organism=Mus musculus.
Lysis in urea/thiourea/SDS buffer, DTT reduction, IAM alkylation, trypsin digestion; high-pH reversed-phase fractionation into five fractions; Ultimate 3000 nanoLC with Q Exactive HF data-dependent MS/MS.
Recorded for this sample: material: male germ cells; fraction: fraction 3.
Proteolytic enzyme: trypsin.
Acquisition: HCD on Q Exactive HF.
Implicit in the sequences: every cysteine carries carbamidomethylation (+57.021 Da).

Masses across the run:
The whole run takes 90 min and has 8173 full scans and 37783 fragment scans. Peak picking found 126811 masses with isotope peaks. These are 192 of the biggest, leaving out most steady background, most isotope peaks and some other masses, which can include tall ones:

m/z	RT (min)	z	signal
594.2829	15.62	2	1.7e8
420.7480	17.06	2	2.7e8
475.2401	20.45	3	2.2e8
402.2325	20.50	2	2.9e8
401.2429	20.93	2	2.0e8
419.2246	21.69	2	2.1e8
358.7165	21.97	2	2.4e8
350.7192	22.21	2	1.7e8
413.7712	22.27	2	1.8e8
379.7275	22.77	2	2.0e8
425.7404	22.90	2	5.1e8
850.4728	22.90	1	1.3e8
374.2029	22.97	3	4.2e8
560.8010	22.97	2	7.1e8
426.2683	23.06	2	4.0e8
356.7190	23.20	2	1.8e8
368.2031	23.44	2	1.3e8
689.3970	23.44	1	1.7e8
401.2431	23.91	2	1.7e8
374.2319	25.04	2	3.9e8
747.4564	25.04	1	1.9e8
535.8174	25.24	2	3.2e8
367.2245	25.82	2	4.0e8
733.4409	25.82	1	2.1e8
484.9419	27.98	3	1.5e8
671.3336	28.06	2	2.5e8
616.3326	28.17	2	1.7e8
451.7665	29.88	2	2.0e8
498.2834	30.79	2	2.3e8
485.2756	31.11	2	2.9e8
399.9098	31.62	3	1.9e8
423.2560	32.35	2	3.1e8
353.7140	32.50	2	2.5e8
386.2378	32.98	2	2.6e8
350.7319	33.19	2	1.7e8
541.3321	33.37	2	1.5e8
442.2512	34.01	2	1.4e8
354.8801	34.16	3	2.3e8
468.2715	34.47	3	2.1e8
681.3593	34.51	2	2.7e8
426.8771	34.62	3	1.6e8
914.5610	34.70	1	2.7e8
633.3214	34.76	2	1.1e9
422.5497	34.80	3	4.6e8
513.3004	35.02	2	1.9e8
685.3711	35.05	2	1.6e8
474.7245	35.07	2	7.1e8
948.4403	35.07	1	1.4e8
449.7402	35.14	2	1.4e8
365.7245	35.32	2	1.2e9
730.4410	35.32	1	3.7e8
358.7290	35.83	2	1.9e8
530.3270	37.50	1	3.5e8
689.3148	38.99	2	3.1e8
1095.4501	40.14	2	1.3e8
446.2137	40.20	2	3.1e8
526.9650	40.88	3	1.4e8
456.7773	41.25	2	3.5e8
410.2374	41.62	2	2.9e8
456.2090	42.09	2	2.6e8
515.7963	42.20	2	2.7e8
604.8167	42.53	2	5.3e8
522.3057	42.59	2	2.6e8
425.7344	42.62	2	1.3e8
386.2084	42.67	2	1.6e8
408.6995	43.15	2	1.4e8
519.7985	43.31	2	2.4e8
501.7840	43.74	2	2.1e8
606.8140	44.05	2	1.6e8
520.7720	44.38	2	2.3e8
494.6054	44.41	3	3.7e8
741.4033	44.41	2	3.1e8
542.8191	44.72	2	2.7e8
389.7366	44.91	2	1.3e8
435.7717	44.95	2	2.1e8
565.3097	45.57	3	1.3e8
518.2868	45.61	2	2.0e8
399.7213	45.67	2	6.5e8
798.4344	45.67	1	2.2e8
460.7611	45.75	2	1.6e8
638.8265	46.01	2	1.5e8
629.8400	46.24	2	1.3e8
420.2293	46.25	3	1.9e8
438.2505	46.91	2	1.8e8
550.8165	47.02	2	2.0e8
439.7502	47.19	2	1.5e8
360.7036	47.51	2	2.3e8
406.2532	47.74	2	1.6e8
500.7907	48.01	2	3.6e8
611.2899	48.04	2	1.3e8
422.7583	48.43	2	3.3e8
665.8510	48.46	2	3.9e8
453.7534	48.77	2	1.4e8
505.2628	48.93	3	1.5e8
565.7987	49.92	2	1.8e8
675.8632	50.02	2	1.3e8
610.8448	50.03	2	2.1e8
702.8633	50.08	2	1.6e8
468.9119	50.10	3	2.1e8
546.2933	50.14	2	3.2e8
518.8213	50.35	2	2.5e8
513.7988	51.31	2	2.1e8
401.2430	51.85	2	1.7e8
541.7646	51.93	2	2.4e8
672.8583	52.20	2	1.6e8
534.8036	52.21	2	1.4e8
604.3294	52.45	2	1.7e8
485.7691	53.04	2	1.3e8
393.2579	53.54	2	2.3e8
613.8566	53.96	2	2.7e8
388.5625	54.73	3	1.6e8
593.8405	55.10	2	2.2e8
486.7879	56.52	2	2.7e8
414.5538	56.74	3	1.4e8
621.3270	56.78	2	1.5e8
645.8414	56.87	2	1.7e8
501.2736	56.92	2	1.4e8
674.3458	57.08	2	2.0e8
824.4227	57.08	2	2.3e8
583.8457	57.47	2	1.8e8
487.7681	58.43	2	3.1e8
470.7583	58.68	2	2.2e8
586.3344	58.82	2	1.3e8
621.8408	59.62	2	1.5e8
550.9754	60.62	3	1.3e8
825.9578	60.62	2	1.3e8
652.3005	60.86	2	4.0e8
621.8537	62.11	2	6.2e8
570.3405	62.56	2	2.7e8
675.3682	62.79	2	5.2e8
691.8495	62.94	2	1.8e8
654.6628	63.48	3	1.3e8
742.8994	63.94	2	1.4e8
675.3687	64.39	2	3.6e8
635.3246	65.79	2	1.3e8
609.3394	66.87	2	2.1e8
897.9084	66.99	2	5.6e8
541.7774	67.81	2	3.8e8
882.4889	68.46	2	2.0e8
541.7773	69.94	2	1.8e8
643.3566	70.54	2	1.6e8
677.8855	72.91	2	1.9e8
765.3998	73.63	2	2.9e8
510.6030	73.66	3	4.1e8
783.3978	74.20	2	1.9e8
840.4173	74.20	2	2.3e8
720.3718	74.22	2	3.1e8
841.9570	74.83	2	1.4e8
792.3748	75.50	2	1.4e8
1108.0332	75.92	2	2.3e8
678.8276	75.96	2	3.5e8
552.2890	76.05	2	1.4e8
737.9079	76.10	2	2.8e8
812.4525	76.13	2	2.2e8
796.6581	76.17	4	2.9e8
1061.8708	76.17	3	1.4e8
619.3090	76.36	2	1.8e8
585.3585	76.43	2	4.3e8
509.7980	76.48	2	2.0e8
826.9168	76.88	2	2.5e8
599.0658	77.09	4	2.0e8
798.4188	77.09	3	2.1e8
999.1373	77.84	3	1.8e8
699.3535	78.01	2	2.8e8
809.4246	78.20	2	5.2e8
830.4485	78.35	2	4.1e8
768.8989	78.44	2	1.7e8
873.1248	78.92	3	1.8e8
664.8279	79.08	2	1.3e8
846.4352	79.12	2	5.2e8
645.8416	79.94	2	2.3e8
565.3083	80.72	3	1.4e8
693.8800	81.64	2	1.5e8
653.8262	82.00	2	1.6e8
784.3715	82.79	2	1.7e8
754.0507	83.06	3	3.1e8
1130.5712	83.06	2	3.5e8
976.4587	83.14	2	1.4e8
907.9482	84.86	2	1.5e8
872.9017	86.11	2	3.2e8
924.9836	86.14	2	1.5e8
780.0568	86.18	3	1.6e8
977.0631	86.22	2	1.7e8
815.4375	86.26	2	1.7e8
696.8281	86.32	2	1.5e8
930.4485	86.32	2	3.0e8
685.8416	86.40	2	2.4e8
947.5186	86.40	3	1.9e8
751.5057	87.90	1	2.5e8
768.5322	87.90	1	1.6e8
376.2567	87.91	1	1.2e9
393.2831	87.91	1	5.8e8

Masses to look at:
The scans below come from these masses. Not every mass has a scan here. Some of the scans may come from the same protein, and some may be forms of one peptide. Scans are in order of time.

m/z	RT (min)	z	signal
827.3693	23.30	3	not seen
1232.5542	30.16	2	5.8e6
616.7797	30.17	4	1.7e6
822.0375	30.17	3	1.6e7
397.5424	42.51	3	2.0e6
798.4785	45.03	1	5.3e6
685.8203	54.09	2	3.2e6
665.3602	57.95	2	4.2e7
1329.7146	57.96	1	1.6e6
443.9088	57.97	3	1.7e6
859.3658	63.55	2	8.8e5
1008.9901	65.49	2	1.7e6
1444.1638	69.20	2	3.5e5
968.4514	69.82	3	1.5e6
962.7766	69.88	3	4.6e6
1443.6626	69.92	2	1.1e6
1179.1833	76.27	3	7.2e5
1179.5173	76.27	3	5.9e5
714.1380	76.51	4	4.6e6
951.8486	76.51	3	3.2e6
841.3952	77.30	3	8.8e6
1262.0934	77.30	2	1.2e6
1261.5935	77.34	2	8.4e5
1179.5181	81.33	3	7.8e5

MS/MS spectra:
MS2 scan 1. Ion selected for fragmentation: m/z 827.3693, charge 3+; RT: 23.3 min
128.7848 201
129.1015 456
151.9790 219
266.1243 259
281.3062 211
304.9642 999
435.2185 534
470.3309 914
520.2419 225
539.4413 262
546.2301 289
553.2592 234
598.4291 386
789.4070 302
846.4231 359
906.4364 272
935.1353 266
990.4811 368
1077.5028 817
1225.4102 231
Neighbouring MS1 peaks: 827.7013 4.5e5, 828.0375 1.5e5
Labelled peaks:
435.2185: y5
789.4070: y9
846.4231: y10
990.4811: y12
1077.5028: y13
546.2301: b7
129.1015: y1-H2O
First choice: AAGAM[Oxidation]AGAAGGSGAGGSGGASGSGPSGLGSGSK, probability 0.60; or other, probability 0.40

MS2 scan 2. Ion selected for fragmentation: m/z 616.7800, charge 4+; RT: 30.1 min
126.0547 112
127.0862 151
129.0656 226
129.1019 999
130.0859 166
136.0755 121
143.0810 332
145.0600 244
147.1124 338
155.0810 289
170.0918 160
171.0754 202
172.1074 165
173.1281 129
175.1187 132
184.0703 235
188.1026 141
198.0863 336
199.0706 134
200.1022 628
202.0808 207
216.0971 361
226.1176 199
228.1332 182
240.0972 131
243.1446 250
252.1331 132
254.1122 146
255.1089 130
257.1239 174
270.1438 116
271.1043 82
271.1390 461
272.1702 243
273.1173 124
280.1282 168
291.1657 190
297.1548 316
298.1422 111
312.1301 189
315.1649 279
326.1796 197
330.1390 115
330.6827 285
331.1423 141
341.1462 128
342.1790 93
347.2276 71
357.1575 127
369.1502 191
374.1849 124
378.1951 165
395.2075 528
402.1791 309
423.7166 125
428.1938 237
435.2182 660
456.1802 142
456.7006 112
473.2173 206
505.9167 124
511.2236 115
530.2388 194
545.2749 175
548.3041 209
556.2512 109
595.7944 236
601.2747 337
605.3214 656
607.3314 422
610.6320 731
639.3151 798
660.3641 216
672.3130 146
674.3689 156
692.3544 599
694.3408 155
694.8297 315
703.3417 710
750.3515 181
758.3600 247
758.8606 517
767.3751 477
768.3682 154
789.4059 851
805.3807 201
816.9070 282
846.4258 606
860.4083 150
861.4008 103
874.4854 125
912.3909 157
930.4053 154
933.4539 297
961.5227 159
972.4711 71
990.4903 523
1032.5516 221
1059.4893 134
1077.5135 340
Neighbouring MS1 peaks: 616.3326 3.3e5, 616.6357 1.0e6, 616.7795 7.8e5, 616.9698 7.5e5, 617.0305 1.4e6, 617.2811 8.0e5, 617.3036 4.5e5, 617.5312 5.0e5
Labelled peaks:
147.1124: y1
291.1657: y3
378.1951: y4
435.2182: y5
548.3041: y6
605.3214: y7
692.3544: y8
789.4059: y9
395.2075: y9++
846.4258: y10
423.7166: y10++
933.4539: y11
990.4903: y12
1077.5135: y13
143.0810: b2
200.1022: b3
271.1390: b4
402.1791: b5
473.2173: b6
530.2388: b7
601.2747: b8
672.3130: b9
930.4053: b13
129.1019: y1-H2O
130.0859: y1-NH3
972.4711: y12-H2O
912.3909: b13-H2O
172.1074: a3
243.1446: a4
374.1849: a5
127.0862: internal GP-CO
129.0656: internal AG
145.0600: internal GS
155.0810: internal GP
184.0703: internal GGS-H2O
198.0863: internal SGA-H2O
202.0808: internal GGS
216.0971: internal SGA
228.1332: internal GLG
257.1239: internal GAAG
273.1173: internal AGGS
315.1649: internal SGLG
331.1423: internal AGAM
First choice: AAGAMAGAAGGSGAGGSGGASGSGPSGLGSGSK, probability 0.99

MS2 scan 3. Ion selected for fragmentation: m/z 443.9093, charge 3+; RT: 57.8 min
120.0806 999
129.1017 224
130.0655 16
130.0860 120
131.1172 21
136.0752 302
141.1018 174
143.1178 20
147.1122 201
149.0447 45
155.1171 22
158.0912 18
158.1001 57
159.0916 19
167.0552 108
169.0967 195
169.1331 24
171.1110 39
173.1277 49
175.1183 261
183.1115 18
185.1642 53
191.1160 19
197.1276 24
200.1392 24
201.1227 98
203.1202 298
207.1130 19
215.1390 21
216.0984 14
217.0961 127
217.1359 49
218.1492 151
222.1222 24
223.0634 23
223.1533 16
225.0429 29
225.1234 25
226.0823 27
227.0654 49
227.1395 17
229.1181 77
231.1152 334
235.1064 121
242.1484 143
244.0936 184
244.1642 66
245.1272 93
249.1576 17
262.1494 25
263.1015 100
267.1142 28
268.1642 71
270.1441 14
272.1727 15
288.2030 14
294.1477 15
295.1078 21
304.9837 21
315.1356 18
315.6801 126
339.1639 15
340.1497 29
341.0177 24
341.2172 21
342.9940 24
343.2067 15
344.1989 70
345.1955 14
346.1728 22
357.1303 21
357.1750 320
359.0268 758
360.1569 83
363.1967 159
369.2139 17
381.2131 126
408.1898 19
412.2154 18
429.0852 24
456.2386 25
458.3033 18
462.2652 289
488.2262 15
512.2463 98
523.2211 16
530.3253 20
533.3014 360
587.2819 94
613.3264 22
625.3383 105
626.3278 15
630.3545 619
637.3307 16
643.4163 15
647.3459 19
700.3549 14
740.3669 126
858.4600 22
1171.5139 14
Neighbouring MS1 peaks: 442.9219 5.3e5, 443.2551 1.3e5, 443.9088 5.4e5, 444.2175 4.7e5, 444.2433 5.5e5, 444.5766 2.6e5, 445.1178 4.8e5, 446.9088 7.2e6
Labelled peaks:
175.1183: y1
262.1494: y2
363.1967: y3
462.2652: y4
533.3014: y5
630.3545: y6
315.6801: y6++
858.4600: y8
231.1152: b2
344.1989: b3
587.2819: b5
158.0912: y1-NH3
346.1728: y3-NH3
613.3264: y6-NH3
203.1202: a2
268.1642: internal PAV
341.2172: internal VIQ
357.1750: internal IQD
369.2139: internal PAVT
First choice: MVIQDIPAVTSR, probability 0.99

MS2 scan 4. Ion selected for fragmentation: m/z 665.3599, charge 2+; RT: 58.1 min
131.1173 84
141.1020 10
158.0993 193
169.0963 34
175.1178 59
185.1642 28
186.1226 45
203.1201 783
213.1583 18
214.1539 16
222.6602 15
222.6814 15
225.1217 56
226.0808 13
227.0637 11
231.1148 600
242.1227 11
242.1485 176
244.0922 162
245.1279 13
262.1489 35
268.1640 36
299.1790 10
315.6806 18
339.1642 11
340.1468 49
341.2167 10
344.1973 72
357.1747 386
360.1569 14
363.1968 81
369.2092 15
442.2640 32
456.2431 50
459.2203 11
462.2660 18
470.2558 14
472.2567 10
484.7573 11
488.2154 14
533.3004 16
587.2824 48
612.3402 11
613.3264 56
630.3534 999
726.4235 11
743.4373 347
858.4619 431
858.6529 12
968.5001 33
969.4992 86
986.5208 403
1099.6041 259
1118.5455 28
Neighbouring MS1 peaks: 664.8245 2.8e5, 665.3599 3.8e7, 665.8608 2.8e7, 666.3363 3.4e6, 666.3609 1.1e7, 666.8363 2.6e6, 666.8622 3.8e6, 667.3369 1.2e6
The same neutral mass as scan 3, at another charge and at about the same time. The peaks in common include scan 3's y1, y2, y3, y4, y5, y6, y6++ and y8.
Labelled peaks:
175.1178: y1
262.1489: y2
363.1968: y3
462.2660: y4
533.3004: y5
630.3534: y6
315.6806: y6++
743.4373: y7
858.4619: y8
986.5208: y9
1099.6041: y10
231.1148: b2
344.1973: b3
472.2567: b4
587.2824: b5
612.3402: y6-H2O
613.3264: y6-NH3
969.4992: y9-NH3
484.7573: y9-H2O++
203.1201: a2
141.1020: internal PA-CO
169.0963: internal PA
185.1642: internal VI-CO
213.1583: internal VI
214.1539: internal IQ-CO
242.1485: internal IQ
244.0922: internal QD
268.1640: internal PAV
341.2167: internal VIQ
357.1747: internal IQD
369.2092: internal PAVT
456.2431: internal VIQD
470.2558: internal IQDI
First choice: MVIQDIPAVTSR, probability 0.99

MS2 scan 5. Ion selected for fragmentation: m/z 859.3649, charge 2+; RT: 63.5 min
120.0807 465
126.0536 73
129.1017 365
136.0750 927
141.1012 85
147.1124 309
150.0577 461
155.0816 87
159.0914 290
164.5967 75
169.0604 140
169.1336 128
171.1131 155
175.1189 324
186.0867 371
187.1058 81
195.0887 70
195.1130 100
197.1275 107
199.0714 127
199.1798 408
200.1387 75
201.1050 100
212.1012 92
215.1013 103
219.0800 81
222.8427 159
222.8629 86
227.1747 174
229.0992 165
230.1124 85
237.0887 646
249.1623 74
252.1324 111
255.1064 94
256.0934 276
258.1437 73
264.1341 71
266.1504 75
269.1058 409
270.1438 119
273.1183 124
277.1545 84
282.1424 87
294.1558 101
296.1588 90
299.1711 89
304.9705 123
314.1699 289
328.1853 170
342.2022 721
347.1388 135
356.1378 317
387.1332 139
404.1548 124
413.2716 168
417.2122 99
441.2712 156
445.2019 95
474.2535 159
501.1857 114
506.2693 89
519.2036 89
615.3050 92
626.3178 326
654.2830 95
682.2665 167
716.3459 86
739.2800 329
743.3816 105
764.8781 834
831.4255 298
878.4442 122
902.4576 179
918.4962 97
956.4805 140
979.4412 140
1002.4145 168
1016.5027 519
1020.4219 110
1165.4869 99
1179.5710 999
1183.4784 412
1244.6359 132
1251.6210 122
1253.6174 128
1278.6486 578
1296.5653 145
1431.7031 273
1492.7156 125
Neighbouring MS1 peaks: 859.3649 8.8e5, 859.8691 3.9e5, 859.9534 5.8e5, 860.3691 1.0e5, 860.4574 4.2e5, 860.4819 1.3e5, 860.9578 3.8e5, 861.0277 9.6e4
Labelled peaks:
150.0577: y1
237.0887: y2
979.4412: y9
269.1058: b2
356.1378: b3
519.2036: b4
682.2665: b5
739.2800: b6
1020.4219: b9
1183.4784: b10
1296.5653: b11
219.0800: y2-H2O
347.1388: y3-H2O
404.1548: y4-H2O
501.1857: b4-H2O
1002.4145: b9-H2O
1165.4869: b10-H2O
252.1324: internal GPP
255.1064: internal GQS-H2O
264.1341: internal PPS-H2O
273.1183: internal GQS
282.1424: internal PPS
299.1711: internal LGQ
136.0750: imm. Y
First choice: MHSYYGPPSYLGQSM, probability 0.99

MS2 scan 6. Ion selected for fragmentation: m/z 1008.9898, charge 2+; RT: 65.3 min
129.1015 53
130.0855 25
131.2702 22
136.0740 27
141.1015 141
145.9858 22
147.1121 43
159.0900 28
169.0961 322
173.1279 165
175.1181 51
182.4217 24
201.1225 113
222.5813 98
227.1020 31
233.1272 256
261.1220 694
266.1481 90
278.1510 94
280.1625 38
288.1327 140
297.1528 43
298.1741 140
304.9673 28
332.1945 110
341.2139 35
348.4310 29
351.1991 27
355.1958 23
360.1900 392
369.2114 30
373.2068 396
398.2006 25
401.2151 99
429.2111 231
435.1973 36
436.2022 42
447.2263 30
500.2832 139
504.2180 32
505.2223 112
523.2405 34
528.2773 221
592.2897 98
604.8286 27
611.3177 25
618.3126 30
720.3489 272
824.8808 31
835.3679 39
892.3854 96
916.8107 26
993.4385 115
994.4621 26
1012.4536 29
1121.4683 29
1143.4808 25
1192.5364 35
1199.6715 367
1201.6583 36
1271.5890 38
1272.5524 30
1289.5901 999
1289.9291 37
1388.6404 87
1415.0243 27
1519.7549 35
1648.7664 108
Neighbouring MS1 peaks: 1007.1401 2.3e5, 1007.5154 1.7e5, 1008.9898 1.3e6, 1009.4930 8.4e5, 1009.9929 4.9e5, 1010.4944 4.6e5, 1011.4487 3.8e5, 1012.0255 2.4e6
Labelled peaks:
147.1121: y1
278.1510: y2
592.2897: y4
720.3489: y5
835.3679: y6
892.3854: y7
993.4385: y8
1192.5364: y10
1289.5901: y11
1388.6404: y12
1648.7664: y14
824.8808: y14++
201.1225: b2
298.1741: b3
369.2114: b4
129.1015: y1-H2O
130.0855: y1-NH3
261.1220: y2-NH3
1271.5890: y11-H2O
1272.5524: y11-NH3
280.1625: b3-H2O
351.1991: b4-H2O
611.3177: b6-H2O
173.1279: a2
341.2139: a4
141.1015: internal PA-CO
169.0961: internal PA
266.1481: internal PAP
297.1528: internal PAQ
360.1900: internal PYV
398.2006: internal PAQT
429.2111: internal PAPY
528.2773: internal PAPYV
136.0740: imm. Y
159.0900: imm. W
First choice: SLPAPYVPAQTGN[Deamidated]QWQMK, probability 0.99

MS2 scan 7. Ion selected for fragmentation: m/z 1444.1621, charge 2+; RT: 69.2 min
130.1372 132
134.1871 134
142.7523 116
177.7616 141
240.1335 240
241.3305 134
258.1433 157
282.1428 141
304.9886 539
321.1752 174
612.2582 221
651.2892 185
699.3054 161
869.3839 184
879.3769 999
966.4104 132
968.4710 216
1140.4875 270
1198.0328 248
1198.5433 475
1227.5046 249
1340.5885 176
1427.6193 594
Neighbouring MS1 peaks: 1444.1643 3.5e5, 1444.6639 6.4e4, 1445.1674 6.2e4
Labelled peaks:
321.1752: y3
651.2892: y6
879.3769: y8
966.4104: y9
1140.4875: y11
1227.5046: y12
1340.5885: y13
1427.6193: y14
1198.0328: y24++
258.1433: b3
240.1335: b3-H2O
282.1428: internal SPP
612.2582: internal PPSSQD
1198.5433: y24++ 13C
First choice: ASVFSPPSSQDSGLVSLSSSSPMSNESSK selected as M+1, probability 0.90

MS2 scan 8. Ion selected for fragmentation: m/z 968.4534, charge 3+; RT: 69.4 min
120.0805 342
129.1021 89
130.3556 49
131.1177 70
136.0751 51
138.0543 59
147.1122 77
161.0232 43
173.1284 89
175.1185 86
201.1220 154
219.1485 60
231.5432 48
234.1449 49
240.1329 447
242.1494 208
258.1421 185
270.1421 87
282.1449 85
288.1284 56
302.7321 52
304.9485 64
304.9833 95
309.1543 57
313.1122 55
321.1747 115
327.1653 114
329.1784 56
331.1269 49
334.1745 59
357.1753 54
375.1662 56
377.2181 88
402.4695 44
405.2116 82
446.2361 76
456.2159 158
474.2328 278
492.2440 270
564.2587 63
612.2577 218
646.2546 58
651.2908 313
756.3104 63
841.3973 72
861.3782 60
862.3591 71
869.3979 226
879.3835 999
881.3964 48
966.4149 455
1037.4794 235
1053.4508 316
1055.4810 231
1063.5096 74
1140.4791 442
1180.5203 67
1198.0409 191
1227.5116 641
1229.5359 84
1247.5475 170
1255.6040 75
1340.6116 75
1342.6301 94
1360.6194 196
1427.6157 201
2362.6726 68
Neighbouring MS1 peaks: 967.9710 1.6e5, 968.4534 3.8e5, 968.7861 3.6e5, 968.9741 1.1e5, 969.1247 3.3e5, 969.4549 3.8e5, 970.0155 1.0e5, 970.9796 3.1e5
Labelled peaks:
147.1122: y1
234.1449: y2
321.1747: y3
564.2587: y5
651.2908: y6
879.3835: y8
966.4149: y9
1053.4508: y10
1140.4791: y11
1227.5116: y12
1427.6157: y14
258.1421: b3
405.2116: b4
492.2440: b5
129.1021: y1-H2O
861.3782: y8-H2O
862.3591: y8-NH3
240.1329: b3-H2O
474.2328: b5-H2O
377.2181: a4
173.1284: internal SL-CO
201.1220: internal SL
334.1745: internal SVF
120.0805: imm. F
First choice: ASVFSPP[Oxidation]SSQDSGLVSLSSSSPMSNESSK selected as M+1, probability 0.45; or ASVFSP[Oxidation]PSSQDSGLVSLSSSSPMSNESSK selected as M+1, probability 0.45
The site of the modification is ambiguous.

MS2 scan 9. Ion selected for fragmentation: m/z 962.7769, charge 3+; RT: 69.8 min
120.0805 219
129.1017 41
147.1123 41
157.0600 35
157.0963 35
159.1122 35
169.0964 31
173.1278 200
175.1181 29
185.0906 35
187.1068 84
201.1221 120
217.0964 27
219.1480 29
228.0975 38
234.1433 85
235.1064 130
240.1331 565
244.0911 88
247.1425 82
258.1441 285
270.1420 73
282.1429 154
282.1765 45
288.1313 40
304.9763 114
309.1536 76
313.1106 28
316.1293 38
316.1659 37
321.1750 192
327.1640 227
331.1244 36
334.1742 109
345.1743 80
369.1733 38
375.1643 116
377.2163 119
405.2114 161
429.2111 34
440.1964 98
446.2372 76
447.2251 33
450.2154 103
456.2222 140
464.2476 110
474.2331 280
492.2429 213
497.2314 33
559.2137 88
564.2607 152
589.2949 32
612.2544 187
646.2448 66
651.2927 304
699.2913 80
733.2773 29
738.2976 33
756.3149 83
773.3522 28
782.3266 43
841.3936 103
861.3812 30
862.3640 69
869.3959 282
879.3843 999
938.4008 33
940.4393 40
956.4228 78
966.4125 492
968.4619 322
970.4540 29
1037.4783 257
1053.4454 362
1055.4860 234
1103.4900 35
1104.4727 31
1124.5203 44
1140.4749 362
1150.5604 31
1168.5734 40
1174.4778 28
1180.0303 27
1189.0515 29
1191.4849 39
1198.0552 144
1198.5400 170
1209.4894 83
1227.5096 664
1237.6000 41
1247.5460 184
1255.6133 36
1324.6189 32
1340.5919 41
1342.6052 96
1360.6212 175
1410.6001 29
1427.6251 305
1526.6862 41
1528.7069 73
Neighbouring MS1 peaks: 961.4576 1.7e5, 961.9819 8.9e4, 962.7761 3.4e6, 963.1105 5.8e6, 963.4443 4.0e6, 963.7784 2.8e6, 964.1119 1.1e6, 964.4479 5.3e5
Labelled peaks:
147.1123: y1
234.1433: y2
321.1750: y3
450.2154: y4
564.2607: y5
651.2927: y6
782.3266: y7
879.3843: y8
440.1964: y8++
966.4125: y9
1053.4454: y10
1140.4749: y11
1227.5096: y12
1340.5919: y13
1427.6251: y14
1526.6862: y15
1198.0552: y24++
258.1441: b3
405.2114: b4
492.2429: b5
589.2949: b6
1103.4900: b11
1247.5460: b13
1360.6212: b14
129.1017: y1-H2O
217.0964: y4-NH3++
861.3812: y8-H2O
862.3640: y8-NH3
1209.4894: y12-H2O
1410.6001: y14-NH3
1189.0515: y24-H2O++
240.1331: b3-H2O
474.2331: b5-H2O
970.4540: b10-H2O
1342.6052: b14-H2O
1528.7069: b16-H2O
377.2163: a4
464.2476: a5
157.0963: internal SP-CO
159.1122: internal SV-CO
169.0964: internal SV-H2O
173.1278: internal SL-CO
185.0906: internal SP
187.1068: internal SV
201.1221: internal SL
219.1480: internal VF-CO
235.1064: internal FS
244.0911: internal QD
247.1425: internal VF
282.1429: internal SPP
313.1106: internal SQD-H2O
316.1293: internal SPM
316.1659: internal SVF-H2O
331.1244: internal SQD
334.1742: internal SVF
369.1733: internal SPPS
429.2111: internal FSPP
497.2314: internal PPSSQ
559.2137: internal PMSNE
612.2544: internal PPSSQD
646.2448: internal PMSNES
120.0805: imm. F
First choice: ASVFSPPSSQDSGLVSLSSSSPMSNESSK, probability 0.99

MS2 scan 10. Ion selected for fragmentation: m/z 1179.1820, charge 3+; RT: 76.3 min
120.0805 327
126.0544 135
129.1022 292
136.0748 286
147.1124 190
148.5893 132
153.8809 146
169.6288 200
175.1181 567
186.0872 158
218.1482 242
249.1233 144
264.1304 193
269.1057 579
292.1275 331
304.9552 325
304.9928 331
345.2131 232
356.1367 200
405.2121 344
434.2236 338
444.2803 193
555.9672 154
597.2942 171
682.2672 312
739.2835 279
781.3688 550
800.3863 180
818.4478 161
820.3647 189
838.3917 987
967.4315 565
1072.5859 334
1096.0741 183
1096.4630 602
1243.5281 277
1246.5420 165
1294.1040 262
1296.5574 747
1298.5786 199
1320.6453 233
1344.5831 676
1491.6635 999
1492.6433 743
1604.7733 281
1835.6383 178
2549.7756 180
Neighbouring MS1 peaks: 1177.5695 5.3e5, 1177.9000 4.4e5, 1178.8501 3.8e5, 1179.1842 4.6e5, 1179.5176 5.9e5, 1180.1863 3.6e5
Labelled peaks:
147.1124: y1
218.1482: y2
434.2236: y4
597.2942: y5
781.3688: y7
838.3917: y8
967.4315: y9
1096.4630: y10
1243.5281: y11
1344.5831: y12
1491.6635: y13
1604.7733: y14
269.1057: b2
356.1367: b3
682.2672: b5
739.2835: b6
1296.5574: b11
129.1022: y1-H2O
186.0872: internal GQ
249.1233: internal FT
120.0805: imm. F
136.0748: imm. Y
First choice: MHSYYGPPSYLGQSM[Oxidation]SQIFTFEEGPSYSEAK selected as M+1, probability 0.98

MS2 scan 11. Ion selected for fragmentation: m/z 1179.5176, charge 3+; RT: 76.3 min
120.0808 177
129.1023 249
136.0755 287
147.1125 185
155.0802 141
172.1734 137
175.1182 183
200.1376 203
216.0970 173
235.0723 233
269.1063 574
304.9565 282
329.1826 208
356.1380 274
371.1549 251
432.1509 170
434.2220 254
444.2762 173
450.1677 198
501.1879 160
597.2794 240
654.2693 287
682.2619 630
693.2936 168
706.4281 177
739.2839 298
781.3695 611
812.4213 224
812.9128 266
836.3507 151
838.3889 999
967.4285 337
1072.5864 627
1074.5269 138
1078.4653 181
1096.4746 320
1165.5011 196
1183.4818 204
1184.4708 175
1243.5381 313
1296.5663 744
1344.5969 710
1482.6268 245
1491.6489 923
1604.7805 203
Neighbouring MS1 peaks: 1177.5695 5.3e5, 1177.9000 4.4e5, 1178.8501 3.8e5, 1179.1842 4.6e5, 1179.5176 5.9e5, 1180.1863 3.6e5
Labelled peaks:
147.1125: y1
434.2220: y4
597.2794: y5
781.3695: y7
838.3889: y8
967.4285: y9
1096.4746: y10
1243.5381: y11
1344.5969: y12
1491.6489: y13
269.1063: b2
356.1380: b3
682.2619: b5
739.2839: b6
1183.4818: b10
1296.5663: b11
129.1023: y1-H2O
200.1376: y2-H2O
329.1826: y3-H2O
1078.4653: y10-H2O
501.1879: b4-H2O
654.2693: a5
155.0802: internal GP
216.0970: internal QS
235.0723: internal SM[Oxidation]
371.1549: internal EGPS
120.0808: imm. F
136.0755: imm. Y
First choice: MHSYYGPPSYLGQSM[Oxidation]SQIFTFEEGPSYSEAK selected as M+2, probability 0.98

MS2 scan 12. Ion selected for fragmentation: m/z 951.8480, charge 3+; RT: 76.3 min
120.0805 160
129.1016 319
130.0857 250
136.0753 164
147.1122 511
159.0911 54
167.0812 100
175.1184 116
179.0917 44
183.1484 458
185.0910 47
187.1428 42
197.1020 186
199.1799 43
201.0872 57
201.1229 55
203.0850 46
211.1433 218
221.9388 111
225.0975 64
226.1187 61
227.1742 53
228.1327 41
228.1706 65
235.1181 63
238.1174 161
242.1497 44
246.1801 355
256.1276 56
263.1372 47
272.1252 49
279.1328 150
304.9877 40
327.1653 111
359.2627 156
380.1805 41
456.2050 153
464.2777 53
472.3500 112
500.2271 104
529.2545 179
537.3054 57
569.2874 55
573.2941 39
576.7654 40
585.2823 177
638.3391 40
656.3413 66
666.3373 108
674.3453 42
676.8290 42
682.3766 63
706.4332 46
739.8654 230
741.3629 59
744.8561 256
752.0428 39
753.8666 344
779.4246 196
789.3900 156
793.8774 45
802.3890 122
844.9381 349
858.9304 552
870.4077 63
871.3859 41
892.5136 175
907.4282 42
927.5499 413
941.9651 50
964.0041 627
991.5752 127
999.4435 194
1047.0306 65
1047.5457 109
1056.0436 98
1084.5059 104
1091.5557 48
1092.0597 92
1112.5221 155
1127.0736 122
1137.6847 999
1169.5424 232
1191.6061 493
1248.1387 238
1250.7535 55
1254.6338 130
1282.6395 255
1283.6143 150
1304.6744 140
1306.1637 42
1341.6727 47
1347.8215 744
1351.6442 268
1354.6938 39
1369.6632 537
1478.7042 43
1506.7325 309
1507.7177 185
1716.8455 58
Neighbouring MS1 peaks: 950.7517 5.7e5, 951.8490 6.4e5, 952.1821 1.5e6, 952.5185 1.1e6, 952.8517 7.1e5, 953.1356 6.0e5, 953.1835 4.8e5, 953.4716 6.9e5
Labelled peaks:
147.1122: y1
246.1801: y2
359.2627: y3
472.3500: y4
927.5499: y9
464.2777: y9++
1137.6847: y11
1250.7535: y12
1347.8215: y13
741.3629: b6
870.4077: b7
999.4435: b8
500.2271: b8++
1112.5221: b9
1169.5424: b10
585.2823: b10++
1282.6395: b11
1369.6632: b12
1506.7325: b13
753.8666: b13++
802.3890: b14++
1716.8455: b15
858.9304: b15++
964.0041: b17++
1056.0436: b19++
1091.5557: b20++
1127.0736: b21++
1191.6061: b22++
1248.1387: b23++
1304.6744: b24++
129.1016: y1-H2O
130.0857: y1-NH3
228.1706: y2-H2O
576.7654: b10-NH3++
1351.6442: b12-H2O
676.8290: b12-NH3++
744.8561: b13-H2O++
793.8774: b14-NH3++
1047.0306: b19-H2O++
1047.5457: b19-NH3++
1254.6338: a11
1341.6727: a12
167.0812: internal PS-H2O
183.1484: internal PI-CO
185.0910: internal PS
197.1020: internal SH-CO
199.1799: internal LL-CO
201.0872: internal AE
201.1229: internal IS
211.1433: internal PI
225.0975: internal SH
227.1742: internal LL
235.1181: internal HP
238.1174: internal PSA-H2O
256.1276: internal PSA
272.1252: internal AAE
327.1653: internal PSAA
456.2050: internal PSAAE
569.2874: internal PSAAEL
1092.0597: b20++ 13C
First choice: RQQAQEEELGISHPIPLPSAAELLVK, probability 0.99

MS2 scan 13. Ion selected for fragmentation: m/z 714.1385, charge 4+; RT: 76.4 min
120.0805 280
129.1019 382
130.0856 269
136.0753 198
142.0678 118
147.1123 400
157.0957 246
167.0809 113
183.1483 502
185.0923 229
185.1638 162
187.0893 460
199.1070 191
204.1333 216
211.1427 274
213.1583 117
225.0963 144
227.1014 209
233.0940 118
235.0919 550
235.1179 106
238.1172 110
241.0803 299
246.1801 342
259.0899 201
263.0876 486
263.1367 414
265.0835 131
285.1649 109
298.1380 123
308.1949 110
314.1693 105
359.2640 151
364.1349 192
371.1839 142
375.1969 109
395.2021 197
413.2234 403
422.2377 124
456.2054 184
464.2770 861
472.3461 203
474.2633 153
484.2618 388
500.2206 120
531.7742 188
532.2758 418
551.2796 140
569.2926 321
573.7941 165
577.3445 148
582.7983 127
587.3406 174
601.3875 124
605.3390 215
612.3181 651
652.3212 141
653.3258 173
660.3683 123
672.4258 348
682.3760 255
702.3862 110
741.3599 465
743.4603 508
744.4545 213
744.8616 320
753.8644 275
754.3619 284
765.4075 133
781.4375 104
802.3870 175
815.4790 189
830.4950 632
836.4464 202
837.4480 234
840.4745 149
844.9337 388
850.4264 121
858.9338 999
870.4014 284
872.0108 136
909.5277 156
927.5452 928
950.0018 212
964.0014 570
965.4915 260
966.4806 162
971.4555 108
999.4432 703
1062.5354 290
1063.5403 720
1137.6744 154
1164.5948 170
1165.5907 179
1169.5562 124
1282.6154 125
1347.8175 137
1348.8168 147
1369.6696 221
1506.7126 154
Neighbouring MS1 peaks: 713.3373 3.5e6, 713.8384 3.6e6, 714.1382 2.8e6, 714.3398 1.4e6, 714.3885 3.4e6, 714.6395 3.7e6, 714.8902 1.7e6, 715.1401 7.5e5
The same neutral mass as scan 12, at another charge and at about the same time. Recurring here: that scan's y1, y2, y3, y4, y9, y9++, y11 and y13.
Labelled peaks:
147.1123: y1
246.1801: y2
359.2640: y3
472.3461: y4
601.3875: y5
672.4258: y6
743.4603: y7
830.4950: y8
927.5452: y9
464.2770: y9++
1137.6744: y11
1347.8175: y13
285.1649: b2
413.2234: b3
484.2618: b4
612.3181: b5
741.3599: b6
371.1839: b6++
870.4014: b7
999.4432: b8
500.2206: b8++
1169.5562: b10
1369.6696: b12
1506.7126: b13
753.8644: b13++
802.3870: b14++
858.9338: b15++
964.0014: b17++
129.1019: y1-H2O
130.0856: y1-NH3
909.5277: y9-H2O
744.8616: b13-H2O++
850.4264: b15-NH3++
971.4555: a8
157.0957: internal PS-CO
167.0809: internal PS-H2O
183.1483: internal PI-CO
185.0923: internal PS
185.1638: internal LV-CO
211.1427: internal PI
213.1583: internal LV
225.0963: internal SH
235.1179: internal HP
241.0803: internal EE-H2O
259.0899: internal EE
308.1949: internal PIP
314.1693: internal AEL
395.2021: internal GISH
456.2054: internal PSAAE
569.2926: internal PSAAEL
754.3619: b13++ 13C
1348.8168: y13 13C
First choice: RQQAQEEELGISHPIPLPSAAELLVK, probability 0.99
Probably co-isolated: MMTPEALTEAFGK (2+), giving y2 204.1333, b2 263.0876, b3 364.1349, y4 422.2377, y5 551.2796, y7 765.4075, y8 836.4464, y9 965.4915, y10 1062.5354

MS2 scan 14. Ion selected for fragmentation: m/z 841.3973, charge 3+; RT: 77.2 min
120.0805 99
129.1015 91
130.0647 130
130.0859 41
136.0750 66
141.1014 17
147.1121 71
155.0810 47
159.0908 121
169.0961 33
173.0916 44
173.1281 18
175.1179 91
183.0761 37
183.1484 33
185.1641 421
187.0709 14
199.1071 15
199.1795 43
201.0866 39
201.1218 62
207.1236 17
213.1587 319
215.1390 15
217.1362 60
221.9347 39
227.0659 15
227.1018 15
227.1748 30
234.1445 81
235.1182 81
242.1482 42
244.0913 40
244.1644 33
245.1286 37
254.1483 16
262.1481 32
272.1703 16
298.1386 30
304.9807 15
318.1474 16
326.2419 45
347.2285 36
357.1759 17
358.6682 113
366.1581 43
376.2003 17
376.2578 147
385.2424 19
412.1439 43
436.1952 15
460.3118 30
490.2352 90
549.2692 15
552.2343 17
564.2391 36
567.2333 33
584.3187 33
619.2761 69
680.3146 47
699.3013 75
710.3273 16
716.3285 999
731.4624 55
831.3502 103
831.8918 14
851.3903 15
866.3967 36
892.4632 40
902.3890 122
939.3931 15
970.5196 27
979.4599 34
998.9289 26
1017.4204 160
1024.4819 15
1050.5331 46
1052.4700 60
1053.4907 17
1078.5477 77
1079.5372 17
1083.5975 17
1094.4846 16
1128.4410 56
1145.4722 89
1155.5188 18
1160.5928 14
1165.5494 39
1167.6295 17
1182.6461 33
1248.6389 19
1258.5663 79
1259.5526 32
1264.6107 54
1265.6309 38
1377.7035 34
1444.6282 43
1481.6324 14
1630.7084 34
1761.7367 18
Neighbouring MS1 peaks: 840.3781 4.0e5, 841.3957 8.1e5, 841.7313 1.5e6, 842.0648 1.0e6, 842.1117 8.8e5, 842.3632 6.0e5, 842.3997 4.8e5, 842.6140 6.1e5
Labelled peaks:
175.1179: y1
262.1481: y2
490.2352: y4
619.2761: y5
716.3285: y6
358.6682: y6++
831.3502: y7
902.3890: y8
1017.4204: y9
1145.4722: y10
1258.5663: y11
1444.6282: y12
1630.7084: y13
1761.7367: y14
1155.5188: y19++
213.1587: b2
326.2419: b3
892.4632: b8
1078.5477: b9
1264.6107: b10
1377.7035: b11
245.1286: y2-NH3
699.3013: y6-NH3
1128.4410: y10-NH3
564.2391: y10-H2O++
1165.5494: b20-H2O++
185.1641: a2
173.1281: internal LS-CO
187.0709: internal DA
199.1071: internal PE-CO
199.1795: internal LL-CO
201.1218: internal LS
207.1236: internal PH-CO
227.1018: internal PE
227.1748: internal LL
235.1182: internal PH
242.1482: internal LQ
244.0913: internal QD
357.1759: internal LQD
366.1581: internal PHM
552.2343: internal PHMW
159.0908: imm. W
First choice: VLLSNPHMWWLQDADPENNSR, probability 0.99

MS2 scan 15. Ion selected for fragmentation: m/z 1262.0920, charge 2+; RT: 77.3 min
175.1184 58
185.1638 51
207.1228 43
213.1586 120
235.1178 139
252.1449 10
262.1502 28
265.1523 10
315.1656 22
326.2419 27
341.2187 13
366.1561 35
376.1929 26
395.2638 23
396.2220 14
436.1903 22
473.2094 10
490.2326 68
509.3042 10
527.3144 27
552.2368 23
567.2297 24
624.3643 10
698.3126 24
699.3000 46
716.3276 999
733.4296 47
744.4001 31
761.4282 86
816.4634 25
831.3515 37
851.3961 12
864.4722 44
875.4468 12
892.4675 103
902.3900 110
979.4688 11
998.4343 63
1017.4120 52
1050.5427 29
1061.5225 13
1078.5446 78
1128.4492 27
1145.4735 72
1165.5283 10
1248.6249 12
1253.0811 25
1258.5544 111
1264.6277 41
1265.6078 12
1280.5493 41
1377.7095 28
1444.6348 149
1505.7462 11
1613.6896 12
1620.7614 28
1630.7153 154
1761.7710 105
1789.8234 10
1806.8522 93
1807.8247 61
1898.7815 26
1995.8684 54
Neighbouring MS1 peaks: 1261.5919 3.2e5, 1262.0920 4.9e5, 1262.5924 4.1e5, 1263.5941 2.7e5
Labelled peaks:
175.1184: y1
262.1502: y2
376.1929: y3
490.2326: y4
716.3276: y6
831.3515: y7
902.3900: y8
1017.4120: y9
1145.4735: y10
1258.5544: y11
1444.6348: y12
1630.7153: y13
1761.7710: y14
1995.8684: y16
998.4343: y16++
213.1586: b2
326.2419: b3
527.3144: b5
624.3643: b6
761.4282: b7
892.4675: b8
1078.5446: b9
1264.6277: b10
1377.7095: b11
1505.7462: b12
1806.8522: b15
473.2094: y4-NH3
698.3126: y6-H2O
699.3000: y6-NH3
1128.4492: y10-NH3
1613.6896: y13-NH3
395.2638: b4-H2O
509.3042: b5-H2O
744.4001: b7-NH3
875.4468: b8-NH3
1061.5225: b9-NH3
1789.8234: b15-NH3
1165.5283: b20-H2O++
185.1638: a2
733.4296: a7
864.4722: a8
1050.5427: a9
1253.0811: prec-NH3++
207.1228: internal PH-CO
235.1178: internal PH
315.1656: internal LSN
366.1561: internal PHM
436.1903: internal SNPH
552.2368: internal PHMW
851.3961: internal PHMWWL
First choice: VLLSNPHMWWLQDADPENNSR selected as M+1, probability 0.99

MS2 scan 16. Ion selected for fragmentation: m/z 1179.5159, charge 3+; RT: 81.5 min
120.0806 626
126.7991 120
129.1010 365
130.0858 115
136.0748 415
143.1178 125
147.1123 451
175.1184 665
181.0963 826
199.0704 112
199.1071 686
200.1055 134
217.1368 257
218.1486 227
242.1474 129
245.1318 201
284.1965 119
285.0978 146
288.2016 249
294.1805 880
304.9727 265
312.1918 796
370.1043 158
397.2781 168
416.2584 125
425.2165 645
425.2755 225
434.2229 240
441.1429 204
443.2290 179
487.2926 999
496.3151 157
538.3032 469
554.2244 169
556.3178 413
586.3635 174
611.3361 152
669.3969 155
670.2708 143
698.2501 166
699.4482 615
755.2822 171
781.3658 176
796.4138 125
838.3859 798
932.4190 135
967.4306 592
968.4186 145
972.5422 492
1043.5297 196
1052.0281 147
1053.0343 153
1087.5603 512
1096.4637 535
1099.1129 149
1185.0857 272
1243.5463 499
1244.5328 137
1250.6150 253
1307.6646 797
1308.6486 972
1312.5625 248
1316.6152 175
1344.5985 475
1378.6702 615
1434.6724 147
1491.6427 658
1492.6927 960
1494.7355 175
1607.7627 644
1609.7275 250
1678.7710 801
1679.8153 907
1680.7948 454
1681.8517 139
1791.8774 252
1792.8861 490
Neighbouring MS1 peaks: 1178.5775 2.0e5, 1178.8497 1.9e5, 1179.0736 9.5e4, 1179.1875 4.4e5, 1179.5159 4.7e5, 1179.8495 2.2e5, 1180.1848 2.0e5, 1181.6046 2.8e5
Labelled peaks:
147.1123: y1
218.1486: y2
434.2229: y4
781.3658: y7
838.3859: y8
967.4306: y9
1096.4637: y10
1243.5463: y11
1344.5985: y12
1491.6427: y13
285.0978: b2
698.2501: b5
755.2822: b6
1312.5625: b11
129.1010: y1-H2O
130.0858: y1-NH3
120.0806: imm. F
136.0748: imm. Y
First choice: M[Oxidation]HSYYGPPSYLGQSMSQIFTFEEGPSYSEAK selected as M+2, probability 0.85; or other, probability 0.15

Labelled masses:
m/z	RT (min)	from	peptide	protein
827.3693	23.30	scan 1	AAGAM[Oxidation]AGAAGGSGAGGSGGASGSGPSGLGSGSK (uncertain)	Dmrt1, if the peptide is right
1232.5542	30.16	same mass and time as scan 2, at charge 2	AAGAMAGAAGGSGAGGSGGASGSGPSGLGSGSK	Dmrt1
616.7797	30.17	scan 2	AAGAMAGAAGGSGAGGSGGASGSGPSGLGSGSK	Dmrt1
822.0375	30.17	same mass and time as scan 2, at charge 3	AAGAMAGAAGGSGAGGSGGASGSGPSGLGSGSK	Dmrt1
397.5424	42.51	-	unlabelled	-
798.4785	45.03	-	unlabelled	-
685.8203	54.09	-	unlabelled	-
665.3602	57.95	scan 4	MVIQDIPAVTSR	Dmrt1
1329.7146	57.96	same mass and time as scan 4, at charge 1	MVIQDIPAVTSR	Dmrt1
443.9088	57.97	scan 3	MVIQDIPAVTSR	Dmrt1
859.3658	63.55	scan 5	MHSYYGPPSYLGQSM	Dmrt1
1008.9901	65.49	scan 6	SLPAPYVPAQTGN[Deamidated]QWQMK	Dmrt1
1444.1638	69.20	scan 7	ASVFSPPSSQDSGLVSLSSSSPMSNESSK selected as M+1	Dmrt1
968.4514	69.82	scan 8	ASVFSPP[Oxidation]SSQDSGLVSLSSSSPMSNESSK selected as M+1 (site uncertain)	Dmrt1
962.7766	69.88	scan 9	ASVFSPPSSQDSGLVSLSSSSPMSNESSK	Dmrt1
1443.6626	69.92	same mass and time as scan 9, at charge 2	ASVFSPPSSQDSGLVSLSSSSPMSNESSK	Dmrt1
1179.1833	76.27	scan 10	MHSYYGPPSYLGQSM[Oxidation]SQIFTFEEGPSYSEAK selected as M+1	Dmrt1
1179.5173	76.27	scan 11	MHSYYGPPSYLGQSM[Oxidation]SQIFTFEEGPSYSEAK selected as M+2	Dmrt1
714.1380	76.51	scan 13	RQQAQEEELGISHPIPLPSAAELLVK	Dmrt1
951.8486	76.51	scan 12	RQQAQEEELGISHPIPLPSAAELLVK	Dmrt1
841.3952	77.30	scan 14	VLLSNPHMWWLQDADPENNSR	Nub1
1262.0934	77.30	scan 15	VLLSNPHMWWLQDADPENNSR selected as M+1	Nub1
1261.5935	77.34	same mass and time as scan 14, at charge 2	VLLSNPHMWWLQDADPENNSR	Nub1
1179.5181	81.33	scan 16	M[Oxidation]HSYYGPPSYLGQSMSQIFTFEEGPSYSEAK selected as M+2	Dmrt1

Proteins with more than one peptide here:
- Scans 2, 3, 4, 5, 6, 7, 8, 9, 10, 11, 12, 13 and 16: 7 peptides of Doublesex- and mab-3-related transcription factor 1 (Dmrt1, Q9QZ59). These scans cover residues 34-66, 121-146, 181-192, 257-274 and 288-347 of its 374 residues. Scan 1 may belong here too.